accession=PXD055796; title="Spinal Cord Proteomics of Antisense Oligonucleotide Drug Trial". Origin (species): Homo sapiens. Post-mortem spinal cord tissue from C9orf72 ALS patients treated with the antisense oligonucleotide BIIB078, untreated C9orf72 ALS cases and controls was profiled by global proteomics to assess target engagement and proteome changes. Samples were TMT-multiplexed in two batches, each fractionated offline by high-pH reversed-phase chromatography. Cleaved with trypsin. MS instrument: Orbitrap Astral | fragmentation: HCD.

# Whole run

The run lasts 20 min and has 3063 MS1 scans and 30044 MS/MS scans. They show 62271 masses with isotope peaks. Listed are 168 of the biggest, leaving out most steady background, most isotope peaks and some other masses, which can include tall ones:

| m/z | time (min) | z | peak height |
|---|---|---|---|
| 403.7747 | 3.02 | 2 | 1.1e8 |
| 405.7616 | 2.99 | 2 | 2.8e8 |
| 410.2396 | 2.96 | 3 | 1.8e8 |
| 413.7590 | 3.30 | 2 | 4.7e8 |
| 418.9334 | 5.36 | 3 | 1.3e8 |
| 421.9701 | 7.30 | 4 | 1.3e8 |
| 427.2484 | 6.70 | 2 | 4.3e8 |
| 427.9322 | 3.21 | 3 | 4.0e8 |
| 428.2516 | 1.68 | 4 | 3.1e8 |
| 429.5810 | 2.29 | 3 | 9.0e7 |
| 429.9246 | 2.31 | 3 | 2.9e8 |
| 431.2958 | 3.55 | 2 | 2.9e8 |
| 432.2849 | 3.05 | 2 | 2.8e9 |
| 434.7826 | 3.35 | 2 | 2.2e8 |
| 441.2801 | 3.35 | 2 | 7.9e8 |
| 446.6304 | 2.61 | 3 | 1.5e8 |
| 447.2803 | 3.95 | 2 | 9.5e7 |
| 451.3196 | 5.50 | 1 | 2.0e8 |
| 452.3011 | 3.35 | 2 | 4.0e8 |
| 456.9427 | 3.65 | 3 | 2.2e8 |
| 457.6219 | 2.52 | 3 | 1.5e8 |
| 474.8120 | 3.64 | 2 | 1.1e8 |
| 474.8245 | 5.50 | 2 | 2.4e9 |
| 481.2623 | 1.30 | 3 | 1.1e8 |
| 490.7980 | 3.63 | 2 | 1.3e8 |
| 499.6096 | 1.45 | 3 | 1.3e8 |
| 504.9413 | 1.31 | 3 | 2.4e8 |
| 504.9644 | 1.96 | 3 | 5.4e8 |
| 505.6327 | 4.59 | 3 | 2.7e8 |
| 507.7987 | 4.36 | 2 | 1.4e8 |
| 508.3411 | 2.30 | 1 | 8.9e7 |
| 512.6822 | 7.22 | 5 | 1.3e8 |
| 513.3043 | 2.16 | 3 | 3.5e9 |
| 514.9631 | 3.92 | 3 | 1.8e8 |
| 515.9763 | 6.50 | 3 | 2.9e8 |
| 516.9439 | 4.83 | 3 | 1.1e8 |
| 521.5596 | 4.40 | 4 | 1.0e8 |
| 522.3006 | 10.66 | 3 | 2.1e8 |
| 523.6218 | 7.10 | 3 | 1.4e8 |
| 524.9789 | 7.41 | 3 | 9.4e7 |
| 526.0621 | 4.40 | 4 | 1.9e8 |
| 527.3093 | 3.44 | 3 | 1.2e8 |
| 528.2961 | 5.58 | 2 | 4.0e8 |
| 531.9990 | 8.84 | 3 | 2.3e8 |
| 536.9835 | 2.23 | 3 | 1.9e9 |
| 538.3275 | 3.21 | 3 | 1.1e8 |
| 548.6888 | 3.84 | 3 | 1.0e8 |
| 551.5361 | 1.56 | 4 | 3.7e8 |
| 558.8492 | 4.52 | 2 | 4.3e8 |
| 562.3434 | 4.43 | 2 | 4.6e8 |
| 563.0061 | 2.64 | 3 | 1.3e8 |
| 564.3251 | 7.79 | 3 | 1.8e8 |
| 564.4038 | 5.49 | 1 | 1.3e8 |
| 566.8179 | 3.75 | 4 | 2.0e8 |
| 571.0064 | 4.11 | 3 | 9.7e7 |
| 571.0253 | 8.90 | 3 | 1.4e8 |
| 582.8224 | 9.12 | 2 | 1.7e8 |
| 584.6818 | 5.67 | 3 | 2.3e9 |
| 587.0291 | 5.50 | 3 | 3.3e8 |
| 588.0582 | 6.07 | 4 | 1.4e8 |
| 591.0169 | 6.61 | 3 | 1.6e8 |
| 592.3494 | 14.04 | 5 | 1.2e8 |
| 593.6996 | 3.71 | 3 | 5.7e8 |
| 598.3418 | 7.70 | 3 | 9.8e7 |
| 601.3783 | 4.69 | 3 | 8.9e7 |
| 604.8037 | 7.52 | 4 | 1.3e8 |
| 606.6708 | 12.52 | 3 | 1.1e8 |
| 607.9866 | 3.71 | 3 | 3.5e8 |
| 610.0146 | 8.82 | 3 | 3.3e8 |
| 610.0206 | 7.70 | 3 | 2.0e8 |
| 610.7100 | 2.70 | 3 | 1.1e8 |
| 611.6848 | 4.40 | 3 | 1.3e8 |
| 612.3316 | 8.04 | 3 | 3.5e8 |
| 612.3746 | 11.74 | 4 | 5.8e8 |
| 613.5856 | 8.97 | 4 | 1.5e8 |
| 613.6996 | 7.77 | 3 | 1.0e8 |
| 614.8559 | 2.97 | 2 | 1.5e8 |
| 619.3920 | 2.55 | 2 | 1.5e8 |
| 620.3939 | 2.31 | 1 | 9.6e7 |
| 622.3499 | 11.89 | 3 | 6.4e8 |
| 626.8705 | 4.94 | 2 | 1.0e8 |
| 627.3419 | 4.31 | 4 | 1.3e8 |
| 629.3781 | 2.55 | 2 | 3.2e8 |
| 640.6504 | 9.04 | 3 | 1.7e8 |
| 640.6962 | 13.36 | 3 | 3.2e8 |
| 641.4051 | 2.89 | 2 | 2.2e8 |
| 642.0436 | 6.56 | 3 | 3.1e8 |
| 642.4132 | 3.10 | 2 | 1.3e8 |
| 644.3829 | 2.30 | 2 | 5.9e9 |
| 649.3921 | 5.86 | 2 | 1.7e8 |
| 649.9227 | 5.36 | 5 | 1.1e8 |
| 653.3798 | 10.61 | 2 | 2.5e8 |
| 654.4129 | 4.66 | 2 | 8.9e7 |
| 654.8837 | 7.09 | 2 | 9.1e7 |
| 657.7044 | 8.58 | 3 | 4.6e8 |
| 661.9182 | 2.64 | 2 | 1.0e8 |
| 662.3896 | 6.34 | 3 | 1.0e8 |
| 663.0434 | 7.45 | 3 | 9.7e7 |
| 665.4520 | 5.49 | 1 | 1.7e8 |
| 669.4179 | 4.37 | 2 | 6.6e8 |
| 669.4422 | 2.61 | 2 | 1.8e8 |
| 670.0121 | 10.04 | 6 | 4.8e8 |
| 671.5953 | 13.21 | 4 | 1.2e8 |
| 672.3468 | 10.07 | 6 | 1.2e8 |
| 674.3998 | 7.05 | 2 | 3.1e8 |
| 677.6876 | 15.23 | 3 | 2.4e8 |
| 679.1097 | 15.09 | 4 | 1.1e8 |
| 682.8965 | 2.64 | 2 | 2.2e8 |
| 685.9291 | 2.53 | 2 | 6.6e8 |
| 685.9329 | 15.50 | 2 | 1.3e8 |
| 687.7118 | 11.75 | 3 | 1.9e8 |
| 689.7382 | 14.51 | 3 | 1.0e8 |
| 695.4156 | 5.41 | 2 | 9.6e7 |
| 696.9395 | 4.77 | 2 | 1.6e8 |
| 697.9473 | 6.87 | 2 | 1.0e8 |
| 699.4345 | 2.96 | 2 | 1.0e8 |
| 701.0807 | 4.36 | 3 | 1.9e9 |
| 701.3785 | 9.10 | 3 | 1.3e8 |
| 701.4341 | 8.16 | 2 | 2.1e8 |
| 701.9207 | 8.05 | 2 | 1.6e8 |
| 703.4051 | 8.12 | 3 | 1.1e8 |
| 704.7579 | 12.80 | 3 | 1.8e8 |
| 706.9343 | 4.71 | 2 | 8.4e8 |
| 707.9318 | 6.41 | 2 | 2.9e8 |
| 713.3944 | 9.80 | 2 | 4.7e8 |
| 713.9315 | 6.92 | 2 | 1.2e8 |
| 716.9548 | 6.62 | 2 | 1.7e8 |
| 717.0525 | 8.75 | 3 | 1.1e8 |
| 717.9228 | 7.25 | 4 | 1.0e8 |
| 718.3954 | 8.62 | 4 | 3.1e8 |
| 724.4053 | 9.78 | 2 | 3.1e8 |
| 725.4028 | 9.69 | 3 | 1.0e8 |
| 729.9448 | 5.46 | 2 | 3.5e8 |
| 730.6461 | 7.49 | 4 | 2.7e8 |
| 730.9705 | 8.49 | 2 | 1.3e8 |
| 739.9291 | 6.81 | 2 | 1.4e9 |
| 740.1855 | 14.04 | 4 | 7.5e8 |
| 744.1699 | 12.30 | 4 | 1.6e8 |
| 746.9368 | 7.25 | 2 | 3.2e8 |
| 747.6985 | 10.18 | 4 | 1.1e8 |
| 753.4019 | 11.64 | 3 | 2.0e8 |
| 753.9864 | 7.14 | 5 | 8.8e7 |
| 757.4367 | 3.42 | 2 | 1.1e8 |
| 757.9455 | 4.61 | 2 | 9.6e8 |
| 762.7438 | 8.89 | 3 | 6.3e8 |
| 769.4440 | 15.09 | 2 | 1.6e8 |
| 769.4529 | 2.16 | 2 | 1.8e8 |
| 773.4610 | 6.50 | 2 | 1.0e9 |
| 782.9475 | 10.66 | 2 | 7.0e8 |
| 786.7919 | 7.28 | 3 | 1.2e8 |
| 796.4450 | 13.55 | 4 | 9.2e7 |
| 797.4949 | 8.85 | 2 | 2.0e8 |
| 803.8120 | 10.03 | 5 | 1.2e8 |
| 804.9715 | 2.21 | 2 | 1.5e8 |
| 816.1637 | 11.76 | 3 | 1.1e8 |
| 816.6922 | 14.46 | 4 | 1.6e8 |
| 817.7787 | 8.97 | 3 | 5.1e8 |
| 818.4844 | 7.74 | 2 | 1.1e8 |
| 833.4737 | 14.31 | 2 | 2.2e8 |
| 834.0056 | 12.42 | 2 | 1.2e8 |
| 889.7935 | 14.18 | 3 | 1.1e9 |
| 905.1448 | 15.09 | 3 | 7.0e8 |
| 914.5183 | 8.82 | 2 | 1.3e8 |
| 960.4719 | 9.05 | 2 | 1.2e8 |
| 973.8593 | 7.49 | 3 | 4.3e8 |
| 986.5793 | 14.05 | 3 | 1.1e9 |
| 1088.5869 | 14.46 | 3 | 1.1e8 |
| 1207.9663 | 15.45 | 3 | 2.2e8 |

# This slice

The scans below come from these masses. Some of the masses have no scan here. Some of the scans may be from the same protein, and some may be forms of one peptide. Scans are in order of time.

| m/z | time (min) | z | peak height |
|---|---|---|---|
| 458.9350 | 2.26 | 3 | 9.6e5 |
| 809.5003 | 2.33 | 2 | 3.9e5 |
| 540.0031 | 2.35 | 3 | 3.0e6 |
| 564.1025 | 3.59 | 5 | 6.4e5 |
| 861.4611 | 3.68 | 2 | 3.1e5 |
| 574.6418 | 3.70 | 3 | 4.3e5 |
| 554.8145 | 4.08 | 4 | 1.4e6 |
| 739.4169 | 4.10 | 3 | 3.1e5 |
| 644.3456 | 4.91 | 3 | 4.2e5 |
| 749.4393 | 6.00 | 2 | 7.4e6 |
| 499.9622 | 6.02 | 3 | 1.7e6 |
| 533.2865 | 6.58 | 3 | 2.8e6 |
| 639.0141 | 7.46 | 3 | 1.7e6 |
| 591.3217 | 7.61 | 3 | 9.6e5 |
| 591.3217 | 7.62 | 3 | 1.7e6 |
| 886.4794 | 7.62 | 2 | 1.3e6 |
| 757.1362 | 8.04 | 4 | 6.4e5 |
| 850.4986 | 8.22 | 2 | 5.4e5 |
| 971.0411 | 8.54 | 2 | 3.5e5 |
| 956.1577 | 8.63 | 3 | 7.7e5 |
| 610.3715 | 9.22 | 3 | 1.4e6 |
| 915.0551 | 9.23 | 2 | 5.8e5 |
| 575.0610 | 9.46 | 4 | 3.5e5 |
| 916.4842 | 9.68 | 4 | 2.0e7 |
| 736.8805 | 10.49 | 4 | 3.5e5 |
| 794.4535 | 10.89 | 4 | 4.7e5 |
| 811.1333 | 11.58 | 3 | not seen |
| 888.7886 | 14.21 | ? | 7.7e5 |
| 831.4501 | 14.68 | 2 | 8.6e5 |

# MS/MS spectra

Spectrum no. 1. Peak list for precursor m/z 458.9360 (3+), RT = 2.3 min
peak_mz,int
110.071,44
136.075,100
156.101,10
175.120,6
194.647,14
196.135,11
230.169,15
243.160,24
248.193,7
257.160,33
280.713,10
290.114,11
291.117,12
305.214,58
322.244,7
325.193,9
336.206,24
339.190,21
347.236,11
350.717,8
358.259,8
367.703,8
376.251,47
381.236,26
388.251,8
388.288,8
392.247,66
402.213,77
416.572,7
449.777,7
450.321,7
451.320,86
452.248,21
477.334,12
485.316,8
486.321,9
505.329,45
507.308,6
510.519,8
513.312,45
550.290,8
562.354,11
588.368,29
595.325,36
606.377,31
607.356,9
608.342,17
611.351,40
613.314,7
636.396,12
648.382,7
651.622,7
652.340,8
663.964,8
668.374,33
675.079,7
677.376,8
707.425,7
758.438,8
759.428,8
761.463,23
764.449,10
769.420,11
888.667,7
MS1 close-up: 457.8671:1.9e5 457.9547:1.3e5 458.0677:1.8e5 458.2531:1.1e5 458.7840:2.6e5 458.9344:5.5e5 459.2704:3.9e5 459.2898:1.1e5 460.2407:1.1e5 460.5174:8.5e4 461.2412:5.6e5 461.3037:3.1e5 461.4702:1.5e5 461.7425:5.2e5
Possible identities:
1) [TMTpro]-SITTGC[Carbamidomethyl]K[TMTpro] [99%]
From: Laminin subunit alpha-2 (LAMA2, P24043)
Labelled peaks: [(305.214, "cleaved tag"), (392.247, "b1"), (451.320, "y1"), (477.334, "a2"), (505.329, "b2"), (588.368, "b3-H2O"), (606.377, "b3"), (611.351, "y2"), (668.374, "y3"), (707.425, "b4"), (764.449, "b5"), (769.420, "y4")]

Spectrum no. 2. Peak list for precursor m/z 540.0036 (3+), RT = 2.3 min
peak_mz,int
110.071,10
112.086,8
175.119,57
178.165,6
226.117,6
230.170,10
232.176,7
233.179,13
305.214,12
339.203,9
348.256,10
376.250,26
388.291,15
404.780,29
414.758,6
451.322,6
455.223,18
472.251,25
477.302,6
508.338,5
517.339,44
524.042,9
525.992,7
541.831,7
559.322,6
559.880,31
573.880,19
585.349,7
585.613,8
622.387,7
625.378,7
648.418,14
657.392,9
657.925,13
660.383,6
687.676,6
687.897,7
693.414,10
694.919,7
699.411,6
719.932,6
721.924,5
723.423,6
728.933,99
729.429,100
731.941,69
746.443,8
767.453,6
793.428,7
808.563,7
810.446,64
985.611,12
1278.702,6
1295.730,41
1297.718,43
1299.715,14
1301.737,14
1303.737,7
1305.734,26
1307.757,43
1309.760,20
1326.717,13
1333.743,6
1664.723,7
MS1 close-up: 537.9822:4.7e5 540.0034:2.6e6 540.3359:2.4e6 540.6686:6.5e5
Possible identities:
1) [TMTpro]-AK[TMTpro]PQIPAER [98%]
From: Ubiquitin carboxyl-terminal hydrolase 8 (USP8, P40818)
Labelled peaks: [(112.086, "R-NH3 immonium"), (175.119, "y1"), (305.214, "cleaved tag"), (339.203, "internal PQI"), (348.256, "a1"), (376.250, "b1"), (404.780, "b2^2"), (455.223, "y4-NH3"), (472.251, "y4"), (508.338, "b4-H2O^2"), (517.339, "b4^2"), (573.880, "b5^2"), (657.925, "b7^2"), (793.428, "y7-NH3"), (808.563, "b2"), (810.446, "y7")]

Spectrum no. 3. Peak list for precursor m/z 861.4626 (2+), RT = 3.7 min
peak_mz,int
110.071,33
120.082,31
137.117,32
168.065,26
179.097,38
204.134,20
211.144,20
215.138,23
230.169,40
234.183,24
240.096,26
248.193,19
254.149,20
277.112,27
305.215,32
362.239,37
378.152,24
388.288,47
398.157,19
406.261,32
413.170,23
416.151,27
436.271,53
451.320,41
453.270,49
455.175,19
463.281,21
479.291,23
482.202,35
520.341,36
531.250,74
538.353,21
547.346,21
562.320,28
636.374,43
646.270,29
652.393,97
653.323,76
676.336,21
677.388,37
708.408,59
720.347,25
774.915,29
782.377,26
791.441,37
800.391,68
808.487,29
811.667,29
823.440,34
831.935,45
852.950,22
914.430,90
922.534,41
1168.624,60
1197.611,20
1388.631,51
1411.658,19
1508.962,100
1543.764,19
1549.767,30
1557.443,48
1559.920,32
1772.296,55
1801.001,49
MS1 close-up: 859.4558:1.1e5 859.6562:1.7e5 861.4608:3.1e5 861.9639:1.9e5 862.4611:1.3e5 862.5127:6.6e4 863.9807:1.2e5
Possible identities:
1) [TMTpro]-TSC[Carbamidomethyl]FNVGNSK[TMTpro] [99%]
From: Endosome/lysosome-associated apoptosis and autophagy regulator family member 2 (ELAPOR2, A8MWY0)
Labelled peaks: [(120.082, "F immonium"), (305.215, "cleaved tag"), (406.261, "b1"), (451.320, "y1"), (520.341, "y2-H2O"), (538.353, "y2"), (652.393, "y3"), (653.323, "b3"), (782.377, "b4-H2O"), (800.391, "b4"), (808.487, "y5"), (852.950, "parent-NH3^2"), (914.430, "b5"), (922.534, "y6")]

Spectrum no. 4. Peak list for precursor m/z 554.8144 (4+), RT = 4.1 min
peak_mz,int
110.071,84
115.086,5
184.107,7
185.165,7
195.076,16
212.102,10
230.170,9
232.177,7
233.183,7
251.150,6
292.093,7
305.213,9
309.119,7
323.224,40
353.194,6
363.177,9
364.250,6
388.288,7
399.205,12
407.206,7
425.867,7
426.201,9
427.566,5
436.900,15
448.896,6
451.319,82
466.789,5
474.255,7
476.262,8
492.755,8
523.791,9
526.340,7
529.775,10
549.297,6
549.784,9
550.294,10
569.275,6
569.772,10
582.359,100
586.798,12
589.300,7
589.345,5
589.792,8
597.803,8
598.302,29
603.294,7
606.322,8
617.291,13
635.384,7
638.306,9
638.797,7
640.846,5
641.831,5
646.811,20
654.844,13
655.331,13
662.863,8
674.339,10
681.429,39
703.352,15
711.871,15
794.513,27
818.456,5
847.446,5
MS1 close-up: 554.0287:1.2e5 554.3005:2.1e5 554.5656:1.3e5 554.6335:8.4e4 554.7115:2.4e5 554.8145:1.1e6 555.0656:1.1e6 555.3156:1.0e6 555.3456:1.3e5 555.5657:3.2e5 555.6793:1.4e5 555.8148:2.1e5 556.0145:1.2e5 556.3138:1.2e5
Possible identities:
1) [TMTpro]-NPNTSEPQHLLVMK[TMTpro] [90%]
From: Sodium/potassium-transporting ATPase subunit alpha-1 (ATP1A1, P05023)
Labelled peaks: [(110.071, "H immonium"), (184.107, "internal PN-CO"), (212.102, "internal PN"), (251.150, "internal HL"), (305.213, "cleaved tag"), (363.177, "internal PQH"), (451.319, "y1"), (476.262, "internal PQHL"), (582.359, "y2"), (589.345, "internal PQHLL"), (635.384, "y8^2"), (646.811, "b9-NH3^2"), (655.331, "b9^2"), (681.429, "y3"), (703.352, "b10-NH3^2"), (711.871, "b10^2"), (794.513, "y4")]

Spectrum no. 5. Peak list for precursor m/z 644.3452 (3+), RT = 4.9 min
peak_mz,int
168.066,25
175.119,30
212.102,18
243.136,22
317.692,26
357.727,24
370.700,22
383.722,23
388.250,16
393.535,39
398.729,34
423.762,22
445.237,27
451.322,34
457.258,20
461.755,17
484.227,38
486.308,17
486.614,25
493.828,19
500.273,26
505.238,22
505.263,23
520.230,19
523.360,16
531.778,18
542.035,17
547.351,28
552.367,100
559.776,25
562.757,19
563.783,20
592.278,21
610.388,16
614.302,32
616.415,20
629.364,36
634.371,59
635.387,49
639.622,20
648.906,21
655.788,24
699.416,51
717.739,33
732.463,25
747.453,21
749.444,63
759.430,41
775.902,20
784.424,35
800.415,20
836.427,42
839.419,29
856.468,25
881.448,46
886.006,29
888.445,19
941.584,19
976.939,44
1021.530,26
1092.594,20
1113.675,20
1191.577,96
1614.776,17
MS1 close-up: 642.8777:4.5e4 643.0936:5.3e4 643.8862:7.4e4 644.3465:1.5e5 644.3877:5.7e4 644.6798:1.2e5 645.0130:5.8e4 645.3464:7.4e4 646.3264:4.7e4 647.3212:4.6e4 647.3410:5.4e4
Possible identities:
1) [TMTpro]-TIDLC[Carbamidomethyl]NNPM[Oxidation]TK[TMTpro] [99%]
From: UDP-glucose:glycoprotein glucosyltransferase 1 (UGGT1, Q9NYU2)
Labelled peaks: [(398.729, "y4^2"), (451.322, "y1"), (552.367, "y2"), (634.371, "b3"), (699.416, "y3"), (747.453, "b4"), (1021.530, "b6")]

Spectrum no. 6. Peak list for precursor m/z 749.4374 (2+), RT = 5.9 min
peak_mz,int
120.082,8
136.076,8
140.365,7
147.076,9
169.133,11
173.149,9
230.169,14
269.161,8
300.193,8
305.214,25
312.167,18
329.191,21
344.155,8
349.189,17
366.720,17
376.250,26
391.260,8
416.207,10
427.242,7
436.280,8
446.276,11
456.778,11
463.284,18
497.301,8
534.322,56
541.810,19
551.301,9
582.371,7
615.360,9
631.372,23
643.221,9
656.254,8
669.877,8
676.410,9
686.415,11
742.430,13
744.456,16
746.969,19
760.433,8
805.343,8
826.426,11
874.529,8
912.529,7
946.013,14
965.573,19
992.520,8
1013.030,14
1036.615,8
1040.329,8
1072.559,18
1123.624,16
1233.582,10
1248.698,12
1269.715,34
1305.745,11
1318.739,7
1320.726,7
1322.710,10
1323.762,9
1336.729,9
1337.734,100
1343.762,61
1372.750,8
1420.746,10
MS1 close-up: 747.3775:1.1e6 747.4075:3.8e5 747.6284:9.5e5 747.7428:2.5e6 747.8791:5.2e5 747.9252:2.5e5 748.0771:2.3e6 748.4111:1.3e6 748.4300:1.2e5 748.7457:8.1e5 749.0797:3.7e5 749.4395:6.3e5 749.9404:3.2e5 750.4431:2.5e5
Possible identities:
1) [TMTpro]-ASAPLPGLSAPGR [99%]
From: Heat shock protein beta-6 (HSPB6, O14558)
Labelled peaks: [(305.214, "cleaved tag"), (312.167, "y3-NH3"), (329.191, "y3"), (376.250, "b1"), (463.284, "b2"), (534.322, "b3"), (631.372, "b4"), (744.456, "b5"), (1305.745, "b12-H2O"), (1323.762, "b12")]

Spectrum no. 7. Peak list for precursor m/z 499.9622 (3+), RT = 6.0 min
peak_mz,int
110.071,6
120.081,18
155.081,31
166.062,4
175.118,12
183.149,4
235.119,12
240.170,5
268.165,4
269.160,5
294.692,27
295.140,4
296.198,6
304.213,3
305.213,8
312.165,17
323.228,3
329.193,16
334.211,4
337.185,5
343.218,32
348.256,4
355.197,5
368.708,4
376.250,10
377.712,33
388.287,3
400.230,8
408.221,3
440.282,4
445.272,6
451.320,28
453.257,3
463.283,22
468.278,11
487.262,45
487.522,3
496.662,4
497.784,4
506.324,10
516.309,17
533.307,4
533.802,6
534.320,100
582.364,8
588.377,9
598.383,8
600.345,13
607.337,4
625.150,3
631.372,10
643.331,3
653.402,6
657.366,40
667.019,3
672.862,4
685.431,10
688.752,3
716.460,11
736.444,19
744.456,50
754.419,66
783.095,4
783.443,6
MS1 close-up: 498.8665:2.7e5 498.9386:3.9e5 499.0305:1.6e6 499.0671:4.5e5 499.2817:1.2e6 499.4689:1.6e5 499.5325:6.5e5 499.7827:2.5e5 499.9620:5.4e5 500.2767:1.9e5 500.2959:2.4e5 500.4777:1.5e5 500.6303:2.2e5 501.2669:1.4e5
Same neutral mass as scan 6, at another charge and at about the same time. Shared peaks include that scan's b1, b2, b3, b4, b5 and y3.
Possible identities:
1) [TMTpro]-ASAPLPGLSAPGR [99%]
From: Heat shock protein beta-6 (HSPB6, O14558)
Labelled peaks: [(155.081, "internal PG"), (175.118, "y1"), (268.165, "internal LPG"), (305.213, "cleaved tag"), (312.165, "y3-NH3"), (329.193, "y3"), (348.256, "a1"), (355.197, "internal PGLS"), (368.708, "y8-H2O^2"), (376.250, "b1"), (377.712, "y8^2"), (400.230, "y4"), (445.272, "b2-H2O"), (463.283, "b2"), (487.262, "y5"), (506.324, "a3"), (516.309, "b3-H2O"), (534.320, "b3"), (600.345, "y6"), (631.372, "b4"), (657.366, "y7"), (716.460, "a5"), (744.456, "b5"), (754.419, "y8")]

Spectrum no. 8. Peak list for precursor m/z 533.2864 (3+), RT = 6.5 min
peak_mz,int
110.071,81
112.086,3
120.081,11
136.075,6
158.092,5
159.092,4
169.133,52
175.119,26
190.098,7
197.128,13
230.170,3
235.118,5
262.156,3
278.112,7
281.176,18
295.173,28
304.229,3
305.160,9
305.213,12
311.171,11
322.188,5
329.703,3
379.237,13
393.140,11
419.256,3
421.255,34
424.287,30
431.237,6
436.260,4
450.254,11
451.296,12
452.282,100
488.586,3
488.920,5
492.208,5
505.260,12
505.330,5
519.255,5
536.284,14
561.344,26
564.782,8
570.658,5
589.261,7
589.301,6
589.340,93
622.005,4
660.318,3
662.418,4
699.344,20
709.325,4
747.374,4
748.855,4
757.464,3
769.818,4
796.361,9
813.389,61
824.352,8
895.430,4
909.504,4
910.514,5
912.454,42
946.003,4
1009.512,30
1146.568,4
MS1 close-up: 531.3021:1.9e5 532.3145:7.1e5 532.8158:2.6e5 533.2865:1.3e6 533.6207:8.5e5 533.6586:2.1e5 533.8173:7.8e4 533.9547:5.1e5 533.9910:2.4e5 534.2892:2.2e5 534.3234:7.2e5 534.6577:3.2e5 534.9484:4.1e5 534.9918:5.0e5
Possible identities:
1) [TMTpro]-FHPVNYDVFR [99%]
From: Rho GTPase-activating protein 5 (ARHGAP5, Q13017)
Labelled peaks: [(110.071, "H immonium"), (112.086, "R-NH3 immonium"), (120.081, "F immonium"), (136.075, "Y immonium"), (158.092, "y1-NH3"), (169.133, "internal PV-CO"), (175.119, "y1"), (197.128, "internal PV"), (235.118, "internal HP"), (278.112, "internal NY"), (295.173, "b2^2"), (305.160, "y2-NH3"), (305.213, "cleaved tag"), (311.171, "internal PVN"), (322.188, "y2"), (393.140, "internal NYD"), (421.255, "y3"), (424.287, "a1"), (450.254, "b5^2"), (452.282, "b1"), (492.208, "internal VNYD"), (505.260, "y8^2"), (519.255, "y4-NH3"), (536.284, "y4"), (561.344, "a2"), (564.782, "y9-H2O^2"), (589.261, "internal PVNYD"), (589.301, "b7^2"), (589.340, "b2"), (699.344, "y5"), (796.361, "y6-NH3"), (813.389, "y6"), (895.430, "y7-NH3"), (912.454, "y7"), (1009.512, "y8"), (1146.568, "y9")]

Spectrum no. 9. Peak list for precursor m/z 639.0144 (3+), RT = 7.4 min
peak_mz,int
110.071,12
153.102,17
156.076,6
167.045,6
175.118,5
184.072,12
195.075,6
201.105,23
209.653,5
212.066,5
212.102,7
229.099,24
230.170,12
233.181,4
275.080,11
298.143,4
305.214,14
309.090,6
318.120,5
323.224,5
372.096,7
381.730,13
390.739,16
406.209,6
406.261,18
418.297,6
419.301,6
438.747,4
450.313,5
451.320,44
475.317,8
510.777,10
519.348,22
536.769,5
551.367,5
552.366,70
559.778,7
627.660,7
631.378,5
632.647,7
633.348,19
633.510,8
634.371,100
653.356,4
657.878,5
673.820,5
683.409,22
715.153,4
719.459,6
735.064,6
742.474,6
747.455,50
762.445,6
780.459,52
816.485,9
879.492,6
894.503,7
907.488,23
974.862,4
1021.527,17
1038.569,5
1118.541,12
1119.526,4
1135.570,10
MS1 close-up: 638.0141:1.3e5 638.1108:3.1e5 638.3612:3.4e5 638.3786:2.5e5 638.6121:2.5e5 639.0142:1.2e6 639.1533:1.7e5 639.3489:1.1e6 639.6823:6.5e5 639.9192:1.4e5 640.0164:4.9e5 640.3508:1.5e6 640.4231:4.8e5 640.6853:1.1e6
Relative to scan 5, this peptide measures about 15.99 Da lighter. The peaks in common include that scan's b3, b4, b6, y1 and y2. Moved by the same mass: that scan's y3 to 683.409.
Possible identities:
1) [TMTpro]-TIDLC[Carbamidomethyl]NNPMTK[TMTpro] [99%]
From: UDP-glucose:glycoprotein glucosyltransferase 1 (UGGT1, Q9NYU2)
Labelled peaks: [(201.105, "internal PM-CO"), (212.102, "internal NP"), (229.099, "internal PM"), (275.080, "internal C[Carbamidomethyl]N"), (305.214, "cleaved tag"), (381.730, "y4-H2O^2"), (406.261, "b1"), (438.747, "y5-H2O^2"), (451.320, "y1"), (519.348, "b2"), (552.366, "y2"), (634.371, "b3"), (683.409, "y3"), (719.459, "a4"), (747.455, "b4"), (762.445, "y4-H2O"), (780.459, "y4"), (879.492, "a5"), (894.503, "y5"), (907.488, "b5"), (1021.527, "b6"), (1118.541, "b7-NH3"), (1135.570, "b7")]

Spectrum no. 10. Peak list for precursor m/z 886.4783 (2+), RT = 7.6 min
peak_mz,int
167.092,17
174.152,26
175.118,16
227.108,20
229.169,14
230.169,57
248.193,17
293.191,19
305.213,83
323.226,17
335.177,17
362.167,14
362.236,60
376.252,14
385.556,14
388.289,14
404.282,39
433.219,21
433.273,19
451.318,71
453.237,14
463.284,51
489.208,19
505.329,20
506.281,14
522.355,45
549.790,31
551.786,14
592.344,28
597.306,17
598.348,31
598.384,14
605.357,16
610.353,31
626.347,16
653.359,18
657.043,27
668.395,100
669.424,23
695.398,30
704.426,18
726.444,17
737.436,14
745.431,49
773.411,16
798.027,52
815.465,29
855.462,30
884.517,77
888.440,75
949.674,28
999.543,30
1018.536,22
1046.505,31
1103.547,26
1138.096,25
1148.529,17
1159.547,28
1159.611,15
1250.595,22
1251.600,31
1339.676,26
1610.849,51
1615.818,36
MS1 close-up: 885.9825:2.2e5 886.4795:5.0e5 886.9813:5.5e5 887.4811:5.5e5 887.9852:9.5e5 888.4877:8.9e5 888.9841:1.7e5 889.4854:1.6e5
Possible identities:
1) [TMTpro]-GTYFDGTGFAK[TMTpro] [99%]
From: Laminin subunit alpha-2 (LAMA2, P24043)
Labelled peaks: [(305.213, "cleaved tag"), (362.236, "b1"), (451.318, "y1"), (463.284, "b2"), (505.329, "y2-NH3"), (522.355, "y2"), (598.348, "a3"), (626.347, "b3"), (669.424, "y3"), (726.444, "y4"), (773.411, "b4"), (884.517, "y6"), (888.440, "b5"), (999.543, "y7"), (1046.505, "b7"), (1103.547, "b8"), (1250.595, "b9"), (1251.600, "b9 13C")]

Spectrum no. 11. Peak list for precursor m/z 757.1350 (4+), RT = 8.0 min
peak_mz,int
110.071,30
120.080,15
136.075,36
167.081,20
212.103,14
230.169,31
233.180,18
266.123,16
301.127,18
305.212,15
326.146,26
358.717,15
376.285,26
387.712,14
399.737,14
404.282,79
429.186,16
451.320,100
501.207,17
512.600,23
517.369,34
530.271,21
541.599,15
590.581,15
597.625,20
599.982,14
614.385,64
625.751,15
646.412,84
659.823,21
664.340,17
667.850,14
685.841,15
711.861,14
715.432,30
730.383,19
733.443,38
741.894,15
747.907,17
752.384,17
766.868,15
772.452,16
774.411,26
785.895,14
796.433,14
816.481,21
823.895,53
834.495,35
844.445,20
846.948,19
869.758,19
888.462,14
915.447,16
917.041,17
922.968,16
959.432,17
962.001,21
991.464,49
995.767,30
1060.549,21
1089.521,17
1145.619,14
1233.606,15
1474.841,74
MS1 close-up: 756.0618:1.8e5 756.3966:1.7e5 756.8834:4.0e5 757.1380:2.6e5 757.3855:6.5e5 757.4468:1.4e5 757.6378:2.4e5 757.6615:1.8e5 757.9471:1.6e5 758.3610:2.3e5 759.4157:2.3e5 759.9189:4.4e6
Possible identities:
1) [TMTpro]-VLESTPNNGYLYHQIGC[Carbamidomethyl]C[Carbamidomethyl]YK[TMTpro] picked at isotope +1 [70%]
2) [TMTpro]-VLESTPNN[Deamidated]GYLYHQIGC[Carbamidomethyl]C[Carbamidomethyl]YK[TMTpro] [20%]
Deamidation and a 13C precursor both add about 1 Da.
From: Interferon-induced protein with tetratricopeptide repeats 3 (IFIT3, O14879)
Labelled peaks (best match): [(110.071, "H immonium"), (136.075, "Y immonium"), (212.103, "internal PN"), (266.123, "internal HQ"), (326.146, "internal PNN"), (376.285, "a1"), (387.712, "y3^2"), (404.282, "b1"), (429.186, "internal YHQ"), (451.320, "y1"), (517.369, "b2"), (614.385, "y2"), (646.412, "b3"), (715.432, "b4-H2O"), (733.443, "b4"), (752.384, "parent-H2O^4"), (766.868, "y9^2"), (774.411, "y3"), (816.481, "b5-H2O"), (834.495, "b5"), (888.462, "b13-NH3^2"), (991.464, "y5")]

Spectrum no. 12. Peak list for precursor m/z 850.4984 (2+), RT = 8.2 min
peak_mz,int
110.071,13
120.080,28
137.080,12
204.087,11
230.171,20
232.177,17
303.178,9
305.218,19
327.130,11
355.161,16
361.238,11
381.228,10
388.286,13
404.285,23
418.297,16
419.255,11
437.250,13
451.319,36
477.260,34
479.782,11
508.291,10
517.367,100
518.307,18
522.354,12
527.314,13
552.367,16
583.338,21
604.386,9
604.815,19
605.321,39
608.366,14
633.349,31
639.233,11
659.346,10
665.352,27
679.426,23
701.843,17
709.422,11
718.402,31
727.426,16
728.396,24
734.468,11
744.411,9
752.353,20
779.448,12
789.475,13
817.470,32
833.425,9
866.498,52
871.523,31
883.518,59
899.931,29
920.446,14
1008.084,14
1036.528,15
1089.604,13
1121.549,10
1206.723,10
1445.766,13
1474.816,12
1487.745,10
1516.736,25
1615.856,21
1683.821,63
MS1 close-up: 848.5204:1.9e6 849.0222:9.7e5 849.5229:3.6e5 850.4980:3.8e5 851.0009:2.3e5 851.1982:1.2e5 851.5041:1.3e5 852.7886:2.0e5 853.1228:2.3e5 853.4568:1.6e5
Possible identities:
1) [TMTpro]-GDQLVPFSTK[TMTpro] [99%]
From: Transmembrane protein 43 (TMEM43, Q9BTV4)
Labelled peaks: [(120.080, "F immonium"), (451.319, "y1"), (477.260, "b2"), (552.367, "y2"), (605.321, "b3"), (718.402, "b4"), (789.475, "a5"), (817.470, "b5"), (866.498, "y5-NH3"), (883.518, "y5")]

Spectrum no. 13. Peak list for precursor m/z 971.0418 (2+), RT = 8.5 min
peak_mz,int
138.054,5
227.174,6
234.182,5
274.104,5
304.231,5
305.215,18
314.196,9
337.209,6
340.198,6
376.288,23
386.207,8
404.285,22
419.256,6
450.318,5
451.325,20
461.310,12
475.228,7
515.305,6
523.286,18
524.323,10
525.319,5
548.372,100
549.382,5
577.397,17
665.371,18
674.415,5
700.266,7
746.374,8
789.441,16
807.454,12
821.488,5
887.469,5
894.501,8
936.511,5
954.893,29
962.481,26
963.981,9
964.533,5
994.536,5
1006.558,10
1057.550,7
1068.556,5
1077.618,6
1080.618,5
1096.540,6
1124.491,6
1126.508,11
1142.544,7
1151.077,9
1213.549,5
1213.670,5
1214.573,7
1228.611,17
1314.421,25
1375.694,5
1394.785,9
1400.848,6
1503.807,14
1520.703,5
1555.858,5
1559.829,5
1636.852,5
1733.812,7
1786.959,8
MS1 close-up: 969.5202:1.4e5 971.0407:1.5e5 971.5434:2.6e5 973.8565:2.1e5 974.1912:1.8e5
Possible identities:
1) [TMTpro]-VGVNDFC[Carbamidomethyl]PTVPK[TMTpro] [99%]
From: Asporin (ASPN, Q9BXN1)
Labelled peaks: [(305.215, "cleaved tag"), (376.288, "a1"), (404.285, "b1"), (548.372, "y2"), (674.415, "b4"), (789.441, "b5"), (936.511, "b6"), (1096.540, "b7"), (1375.694, "b10-H2O")]

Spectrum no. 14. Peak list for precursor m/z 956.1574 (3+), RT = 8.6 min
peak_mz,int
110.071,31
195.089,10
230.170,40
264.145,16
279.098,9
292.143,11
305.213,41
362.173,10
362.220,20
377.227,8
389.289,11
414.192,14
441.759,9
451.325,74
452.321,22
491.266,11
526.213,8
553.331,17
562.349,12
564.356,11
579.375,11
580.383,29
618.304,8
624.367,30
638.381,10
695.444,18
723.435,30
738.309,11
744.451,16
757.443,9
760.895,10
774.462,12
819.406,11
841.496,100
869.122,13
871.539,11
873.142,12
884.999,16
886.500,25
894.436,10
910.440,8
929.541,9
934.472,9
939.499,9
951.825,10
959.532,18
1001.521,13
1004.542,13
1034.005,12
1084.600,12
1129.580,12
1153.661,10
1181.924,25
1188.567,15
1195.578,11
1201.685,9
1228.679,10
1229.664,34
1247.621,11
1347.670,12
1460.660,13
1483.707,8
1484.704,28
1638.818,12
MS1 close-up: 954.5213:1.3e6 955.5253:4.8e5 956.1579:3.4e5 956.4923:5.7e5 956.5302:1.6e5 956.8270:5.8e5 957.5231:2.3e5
Possible identities:
1) [TMTpro]-FTAVYDAGVPGHLC[Carbamidomethyl]DGQWHK[TMTpro] [99%]
From: Laminin subunit alpha-2 (LAMA2, P24043)
Labelled peaks: [(110.071, "H immonium"), (292.143, "internal PGH"), (305.213, "cleaved tag"), (451.325, "y1"), (553.331, "b2"), (624.367, "b3"), (695.444, "a4"), (723.435, "b4"), (757.443, "y3-NH3"), (774.462, "y3"), (886.500, "b5"), (959.532, "y5"), (1001.521, "b6"), (1129.580, "b8"), (1347.670, "y8"), (1638.818, "y11")]

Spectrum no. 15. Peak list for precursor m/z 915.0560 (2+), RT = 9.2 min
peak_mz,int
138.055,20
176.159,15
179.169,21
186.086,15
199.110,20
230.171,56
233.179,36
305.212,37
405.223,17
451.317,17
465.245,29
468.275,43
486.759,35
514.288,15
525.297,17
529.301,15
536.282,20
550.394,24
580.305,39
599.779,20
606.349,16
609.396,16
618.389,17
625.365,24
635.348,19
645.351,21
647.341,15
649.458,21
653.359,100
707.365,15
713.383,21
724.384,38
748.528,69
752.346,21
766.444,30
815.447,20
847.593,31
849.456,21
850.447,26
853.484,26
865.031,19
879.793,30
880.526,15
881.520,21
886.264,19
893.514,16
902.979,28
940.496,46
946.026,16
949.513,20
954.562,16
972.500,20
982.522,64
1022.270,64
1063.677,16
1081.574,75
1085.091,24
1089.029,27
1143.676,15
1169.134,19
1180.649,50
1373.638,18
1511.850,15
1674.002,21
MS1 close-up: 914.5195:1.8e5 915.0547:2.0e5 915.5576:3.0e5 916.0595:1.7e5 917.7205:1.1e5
Possible identities:
1) [TMTpro]-YGQISEVVVVK[TMTpro] [99%]
From: Cold-inducible RNA-binding protein (CIRBP, Q14011)
Labelled peaks: [(451.317, "y1"), (468.275, "b1"), (525.297, "b2"), (550.394, "y2"), (625.365, "a3"), (635.348, "b3-H2O"), (649.458, "y3"), (653.359, "b3"), (748.528, "y4"), (766.444, "b4"), (847.593, "y5"), (853.484, "b5"), (982.522, "b6"), (1063.677, "y7"), (1081.574, "b7"), (1180.649, "b8")]

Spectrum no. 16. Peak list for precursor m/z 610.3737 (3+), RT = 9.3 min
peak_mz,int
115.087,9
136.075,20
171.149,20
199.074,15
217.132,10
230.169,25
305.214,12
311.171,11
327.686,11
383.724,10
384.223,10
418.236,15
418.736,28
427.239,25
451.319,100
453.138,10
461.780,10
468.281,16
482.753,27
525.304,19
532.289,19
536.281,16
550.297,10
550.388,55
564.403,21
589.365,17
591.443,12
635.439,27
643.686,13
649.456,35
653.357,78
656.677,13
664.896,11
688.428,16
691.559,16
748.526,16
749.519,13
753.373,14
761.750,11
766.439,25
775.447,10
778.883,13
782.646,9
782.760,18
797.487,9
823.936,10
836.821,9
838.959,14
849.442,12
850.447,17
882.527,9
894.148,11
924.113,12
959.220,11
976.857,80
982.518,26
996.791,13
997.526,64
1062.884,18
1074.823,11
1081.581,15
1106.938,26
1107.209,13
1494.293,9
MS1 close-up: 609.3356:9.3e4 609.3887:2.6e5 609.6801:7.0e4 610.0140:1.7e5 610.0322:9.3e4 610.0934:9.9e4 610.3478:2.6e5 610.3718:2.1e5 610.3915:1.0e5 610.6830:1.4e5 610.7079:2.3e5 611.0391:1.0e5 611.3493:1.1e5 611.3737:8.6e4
The same neutral mass as scan 15, in a different charge state and at about the same time. Recurring here: scan 15's b3, b4, b6, b7, y1, y2, y3 and y4.
Possible identities:
1) [TMTpro]-YGQISEVVVVK[TMTpro] [99%]
From: Cold-inducible RNA-binding protein (CIRBP, Q14011)
Labelled peaks: [(136.075, "Y immonium"), (305.214, "cleaved tag"), (451.319, "y1"), (468.281, "b1"), (525.304, "b2"), (550.388, "y2"), (649.456, "y3"), (653.357, "b3"), (748.526, "y4"), (766.439, "b4"), (982.518, "b6"), (1081.581, "b7")]

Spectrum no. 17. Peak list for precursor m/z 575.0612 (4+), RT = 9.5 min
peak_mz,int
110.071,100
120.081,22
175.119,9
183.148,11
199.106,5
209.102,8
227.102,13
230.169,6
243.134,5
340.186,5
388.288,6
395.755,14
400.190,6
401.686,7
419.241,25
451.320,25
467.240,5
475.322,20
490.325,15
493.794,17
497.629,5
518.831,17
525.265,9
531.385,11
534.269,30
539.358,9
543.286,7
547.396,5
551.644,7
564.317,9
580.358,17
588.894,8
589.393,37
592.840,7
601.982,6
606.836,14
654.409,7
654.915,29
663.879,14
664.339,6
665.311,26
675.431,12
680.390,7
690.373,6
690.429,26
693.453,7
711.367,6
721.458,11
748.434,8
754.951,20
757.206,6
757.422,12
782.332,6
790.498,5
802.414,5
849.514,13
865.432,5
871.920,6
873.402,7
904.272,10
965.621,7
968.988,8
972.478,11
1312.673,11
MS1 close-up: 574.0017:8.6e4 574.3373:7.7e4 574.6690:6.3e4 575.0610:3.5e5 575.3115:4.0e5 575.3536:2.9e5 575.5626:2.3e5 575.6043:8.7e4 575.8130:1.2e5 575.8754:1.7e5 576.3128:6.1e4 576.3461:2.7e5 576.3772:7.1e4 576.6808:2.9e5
Possible identities:
1) [TMTpro]-GIVFQHPEIVAHMDLMR [99%]
From: Laminin subunit alpha-2 (LAMA2, P24043)
Labelled peaks: [(110.071, "H immonium"), (120.081, "F immonium"), (175.119, "y1"), (340.186, "internal PEI"), (401.686, "y6^2"), (419.241, "y3"), (475.322, "b2"), (493.794, "b6^2"), (534.269, "y4"), (543.286, "y9^2"), (606.836, "b8^2"), (665.311, "y5"), (721.458, "b4"), (748.434, "b11^2"), (849.514, "b5"), (873.402, "y7"), (972.478, "y8")]

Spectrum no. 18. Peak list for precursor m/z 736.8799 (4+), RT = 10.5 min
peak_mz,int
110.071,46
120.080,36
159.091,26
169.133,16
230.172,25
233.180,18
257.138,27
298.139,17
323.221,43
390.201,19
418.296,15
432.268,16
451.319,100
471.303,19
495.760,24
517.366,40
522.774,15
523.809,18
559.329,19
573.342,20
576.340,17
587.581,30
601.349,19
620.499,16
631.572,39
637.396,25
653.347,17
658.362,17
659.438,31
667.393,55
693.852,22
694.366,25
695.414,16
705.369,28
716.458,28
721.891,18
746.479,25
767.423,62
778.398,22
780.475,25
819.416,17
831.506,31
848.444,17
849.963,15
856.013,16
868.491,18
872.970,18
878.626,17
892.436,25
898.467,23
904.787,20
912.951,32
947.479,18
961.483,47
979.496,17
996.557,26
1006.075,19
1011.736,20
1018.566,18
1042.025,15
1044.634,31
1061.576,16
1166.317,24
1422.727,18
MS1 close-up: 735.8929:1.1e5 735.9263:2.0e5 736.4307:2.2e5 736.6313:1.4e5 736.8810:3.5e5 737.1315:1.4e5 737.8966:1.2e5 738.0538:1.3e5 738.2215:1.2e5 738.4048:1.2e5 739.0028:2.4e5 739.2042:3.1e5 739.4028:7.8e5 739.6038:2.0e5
Possible identities: unidentified

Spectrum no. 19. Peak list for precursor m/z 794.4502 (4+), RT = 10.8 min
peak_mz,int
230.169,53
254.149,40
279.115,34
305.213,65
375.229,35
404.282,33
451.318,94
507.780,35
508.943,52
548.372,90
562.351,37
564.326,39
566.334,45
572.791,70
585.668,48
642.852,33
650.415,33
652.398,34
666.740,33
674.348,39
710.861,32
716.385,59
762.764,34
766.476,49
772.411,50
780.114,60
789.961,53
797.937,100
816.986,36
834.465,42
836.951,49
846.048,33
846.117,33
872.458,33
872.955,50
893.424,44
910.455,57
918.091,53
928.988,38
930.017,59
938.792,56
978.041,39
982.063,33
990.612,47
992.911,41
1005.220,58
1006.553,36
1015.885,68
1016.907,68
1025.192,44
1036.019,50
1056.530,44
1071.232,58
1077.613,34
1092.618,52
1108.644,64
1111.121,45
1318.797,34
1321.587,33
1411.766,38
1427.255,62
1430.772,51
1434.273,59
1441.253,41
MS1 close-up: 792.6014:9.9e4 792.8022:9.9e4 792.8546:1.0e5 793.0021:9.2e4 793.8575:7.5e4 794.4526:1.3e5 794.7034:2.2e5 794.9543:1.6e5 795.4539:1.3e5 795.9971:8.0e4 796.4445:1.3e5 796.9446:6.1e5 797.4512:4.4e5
Possible identities:
1) [TMTpro]-K[TMTpro]TC[Carbamidomethyl]ESDTLEALLLTASERPK[TMTpro] [85%]
From: UDP-glucose:glycoprotein glucosyltransferase 1 (UGGT1, Q9NYU2)
Labelled peaks: [(305.213, "cleaved tag"), (451.318, "y1"), (548.372, "y2"), (564.326, "b4^2"), (772.411, "b8^2"), (789.961, "parent-H2O^4"), (836.951, "b9^2"), (872.458, "b10^2"), (872.955, "b10^2 13C"), (928.988, "b11^2"), (1092.618, "y7"), (1318.797, "y9"), (1430.772, "b7")]

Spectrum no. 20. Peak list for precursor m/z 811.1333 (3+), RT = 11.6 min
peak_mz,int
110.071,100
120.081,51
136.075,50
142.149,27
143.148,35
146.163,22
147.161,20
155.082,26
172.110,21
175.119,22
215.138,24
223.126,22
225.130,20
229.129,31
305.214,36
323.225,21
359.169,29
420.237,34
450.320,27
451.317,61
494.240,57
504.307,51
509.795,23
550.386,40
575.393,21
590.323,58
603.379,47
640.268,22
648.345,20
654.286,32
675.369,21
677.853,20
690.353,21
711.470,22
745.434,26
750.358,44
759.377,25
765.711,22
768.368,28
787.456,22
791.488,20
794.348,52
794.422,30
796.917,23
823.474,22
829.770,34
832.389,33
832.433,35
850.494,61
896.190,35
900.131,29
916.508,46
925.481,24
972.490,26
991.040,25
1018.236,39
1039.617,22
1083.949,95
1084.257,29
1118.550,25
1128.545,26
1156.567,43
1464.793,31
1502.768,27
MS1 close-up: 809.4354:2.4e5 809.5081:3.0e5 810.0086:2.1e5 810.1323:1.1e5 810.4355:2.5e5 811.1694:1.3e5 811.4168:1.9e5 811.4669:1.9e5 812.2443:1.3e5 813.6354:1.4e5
Possible identities:
1) [TMTpro]-AQVPTDPGHFSVLLDVK[TMTpro] [65%]
From: Heat shock protein beta-6 (HSPB6, O14558), if the peptide is right
Labelled peaks: [(110.071, "H immonium"), (120.081, "F immonium"), (305.214, "cleaved tag"), (451.317, "y1"), (504.307, "b2"), (550.386, "y2"), (603.379, "b3"), (677.853, "b10^2"), (916.508, "b6"), (991.040, "b16^2")]

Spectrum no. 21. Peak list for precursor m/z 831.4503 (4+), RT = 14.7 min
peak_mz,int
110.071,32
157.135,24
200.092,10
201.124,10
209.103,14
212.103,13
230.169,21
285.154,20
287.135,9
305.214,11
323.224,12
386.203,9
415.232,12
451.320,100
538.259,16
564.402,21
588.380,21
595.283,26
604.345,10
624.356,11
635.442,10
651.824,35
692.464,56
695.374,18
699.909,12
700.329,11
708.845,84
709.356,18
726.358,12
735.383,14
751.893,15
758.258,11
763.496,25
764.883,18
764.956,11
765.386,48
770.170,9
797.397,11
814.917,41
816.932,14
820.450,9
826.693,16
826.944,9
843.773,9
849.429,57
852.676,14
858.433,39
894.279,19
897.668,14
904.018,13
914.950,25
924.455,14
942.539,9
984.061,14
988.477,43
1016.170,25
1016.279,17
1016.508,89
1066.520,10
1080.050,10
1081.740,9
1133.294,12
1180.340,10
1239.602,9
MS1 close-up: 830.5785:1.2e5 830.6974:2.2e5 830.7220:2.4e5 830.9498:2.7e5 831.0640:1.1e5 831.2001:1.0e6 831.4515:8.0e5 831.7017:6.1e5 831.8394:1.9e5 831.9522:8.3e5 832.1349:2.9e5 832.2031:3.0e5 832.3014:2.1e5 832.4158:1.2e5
Possible identities:
1) [TMTpro]-QFDQDHNINLVSMEVTVNAVAGALK[TMTpro] picked at isotope +1 [99%]
From: Rho GTPase-activating protein 5 (ARHGAP5, Q13017)
Labelled peaks: [(110.071, "H immonium"), (201.124, "internal VT"), (285.154, "internal VNA"), (305.214, "cleaved tag"), (386.203, "internal TVNA"), (451.320, "y1"), (538.259, "b6^2"), (564.402, "y2"), (595.283, "b7^2"), (635.442, "y3"), (651.824, "b8^2"), (692.464, "y4"), (695.374, "b3"), (700.329, "b9-NH3^2"), (708.845, "b9^2"), (763.496, "y5"), (765.386, "b10^2"), (814.917, "b11^2"), (826.693, "parent-H2O^4"), (826.944, "parent-NH3^4"), (849.429, "b12-H2O^2"), (858.433, "b12^2"), (914.950, "b13-H2O^2"), (988.477, "b14^2")]

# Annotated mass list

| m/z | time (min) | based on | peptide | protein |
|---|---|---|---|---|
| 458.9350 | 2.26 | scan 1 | [TMTpro]-SITTGC[Carbamidomethyl]K[TMTpro] | LAMA2 |
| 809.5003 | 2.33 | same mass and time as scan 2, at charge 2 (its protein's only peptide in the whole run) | [TMTpro]-AK[TMTpro]PQIPAER | USP8 (rests on one peptide) |
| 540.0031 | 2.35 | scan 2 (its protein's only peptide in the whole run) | [TMTpro]-AK[TMTpro]PQIPAER | USP8 (rests on one peptide) |
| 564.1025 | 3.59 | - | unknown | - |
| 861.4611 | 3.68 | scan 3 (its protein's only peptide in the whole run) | [TMTpro]-TSC[Carbamidomethyl]FNVGNSK[TMTpro] | ELAPOR2 (rests on one peptide) |
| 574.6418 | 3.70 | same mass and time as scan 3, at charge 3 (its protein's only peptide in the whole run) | [TMTpro]-TSC[Carbamidomethyl]FNVGNSK[TMTpro] | ELAPOR2 (rests on one peptide) |
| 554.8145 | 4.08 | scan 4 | [TMTpro]-NPNTSEPQHLLVMK[TMTpro] | ATP1A1 |
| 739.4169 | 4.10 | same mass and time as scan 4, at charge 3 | [TMTpro]-NPNTSEPQHLLVMK[TMTpro] | ATP1A1 |
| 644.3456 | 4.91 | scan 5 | [TMTpro]-TIDLC[Carbamidomethyl]NNPM[Oxidation]TK[TMTpro] | UGGT1 |
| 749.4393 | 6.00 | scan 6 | [TMTpro]-ASAPLPGLSAPGR | HSPB6 |
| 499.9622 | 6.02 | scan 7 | [TMTpro]-ASAPLPGLSAPGR | HSPB6 |
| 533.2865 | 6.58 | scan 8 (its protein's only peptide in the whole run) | [TMTpro]-FHPVNYDVFR | ARHGAP5 (rests on one peptide) |
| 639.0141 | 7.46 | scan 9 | [TMTpro]-TIDLC[Carbamidomethyl]NNPMTK[TMTpro] | UGGT1 |
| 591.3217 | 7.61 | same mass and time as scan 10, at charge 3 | [TMTpro]-GTYFDGTGFAK[TMTpro] | LAMA2 |
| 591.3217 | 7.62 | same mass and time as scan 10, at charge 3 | [TMTpro]-GTYFDGTGFAK[TMTpro] | LAMA2 |
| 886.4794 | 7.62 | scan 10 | [TMTpro]-GTYFDGTGFAK[TMTpro] | LAMA2 |
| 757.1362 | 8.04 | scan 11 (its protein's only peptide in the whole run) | [TMTpro]-VLESTPNNGYLYHQIGC[Carbamidomethyl]C[Carbamidomethyl]YK[TMTpro] picked at isotope +1 (uncertain) | IFIT3 (rests on one peptide) |
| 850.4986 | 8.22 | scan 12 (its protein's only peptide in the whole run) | [TMTpro]-GDQLVPFSTK[TMTpro] | TMEM43 (rests on one peptide) |
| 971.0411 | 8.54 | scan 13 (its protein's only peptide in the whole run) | [TMTpro]-VGVNDFC[Carbamidomethyl]PTVPK[TMTpro] | ASPN (rests on one peptide) |
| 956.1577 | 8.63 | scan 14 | [TMTpro]-FTAVYDAGVPGHLC[Carbamidomethyl]DGQWHK[TMTpro] | LAMA2 |
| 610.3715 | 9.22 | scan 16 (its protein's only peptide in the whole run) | [TMTpro]-YGQISEVVVVK[TMTpro] | CIRBP (rests on one peptide) |
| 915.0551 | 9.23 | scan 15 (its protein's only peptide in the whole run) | [TMTpro]-YGQISEVVVVK[TMTpro] | CIRBP (rests on one peptide) |
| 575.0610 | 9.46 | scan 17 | [TMTpro]-GIVFQHPEIVAHMDLMR | LAMA2 |
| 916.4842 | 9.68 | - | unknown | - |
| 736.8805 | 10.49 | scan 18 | unknown | - |
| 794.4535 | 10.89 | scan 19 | [TMTpro]-K[TMTpro]TC[Carbamidomethyl]ESDTLEALLLTASERPK[TMTpro] | UGGT1 |
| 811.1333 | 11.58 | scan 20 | [TMTpro]-AQVPTDPGHFSVLLDVK[TMTpro] (uncertain) | HSPB6, if the peptide is right |
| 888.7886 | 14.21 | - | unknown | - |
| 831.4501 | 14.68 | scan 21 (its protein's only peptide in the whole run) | [TMTpro]-QFDQDHNINLVSMEVTVNAVAGALK[TMTpro] picked at isotope +1 | ARHGAP5 (rests on one peptide) |

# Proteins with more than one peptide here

- Scans 1, 10, 14 and 17: 4 peptides of Laminin subunit alpha-2 (LAMA2, P24043). These scans cover residues 1052-1058, 1209-1225, 2941-2951 and 3008-3027 of its 3122 residues.
- Scans 5, 9 and 19: 2 peptides of UDP-glucose:glycoprotein glucosyltransferase 1 (UGGT1, Q9NYU2). These scans cover residues 157-176 and 1489-1499 of its 1555 residues.
- Scans 8 and 21: 2 peptides of Rho GTPase-activating protein 5 (ARHGAP5, Q13017). These scans cover residues 1311-1335 and 1377-1386 of its 1502 residues.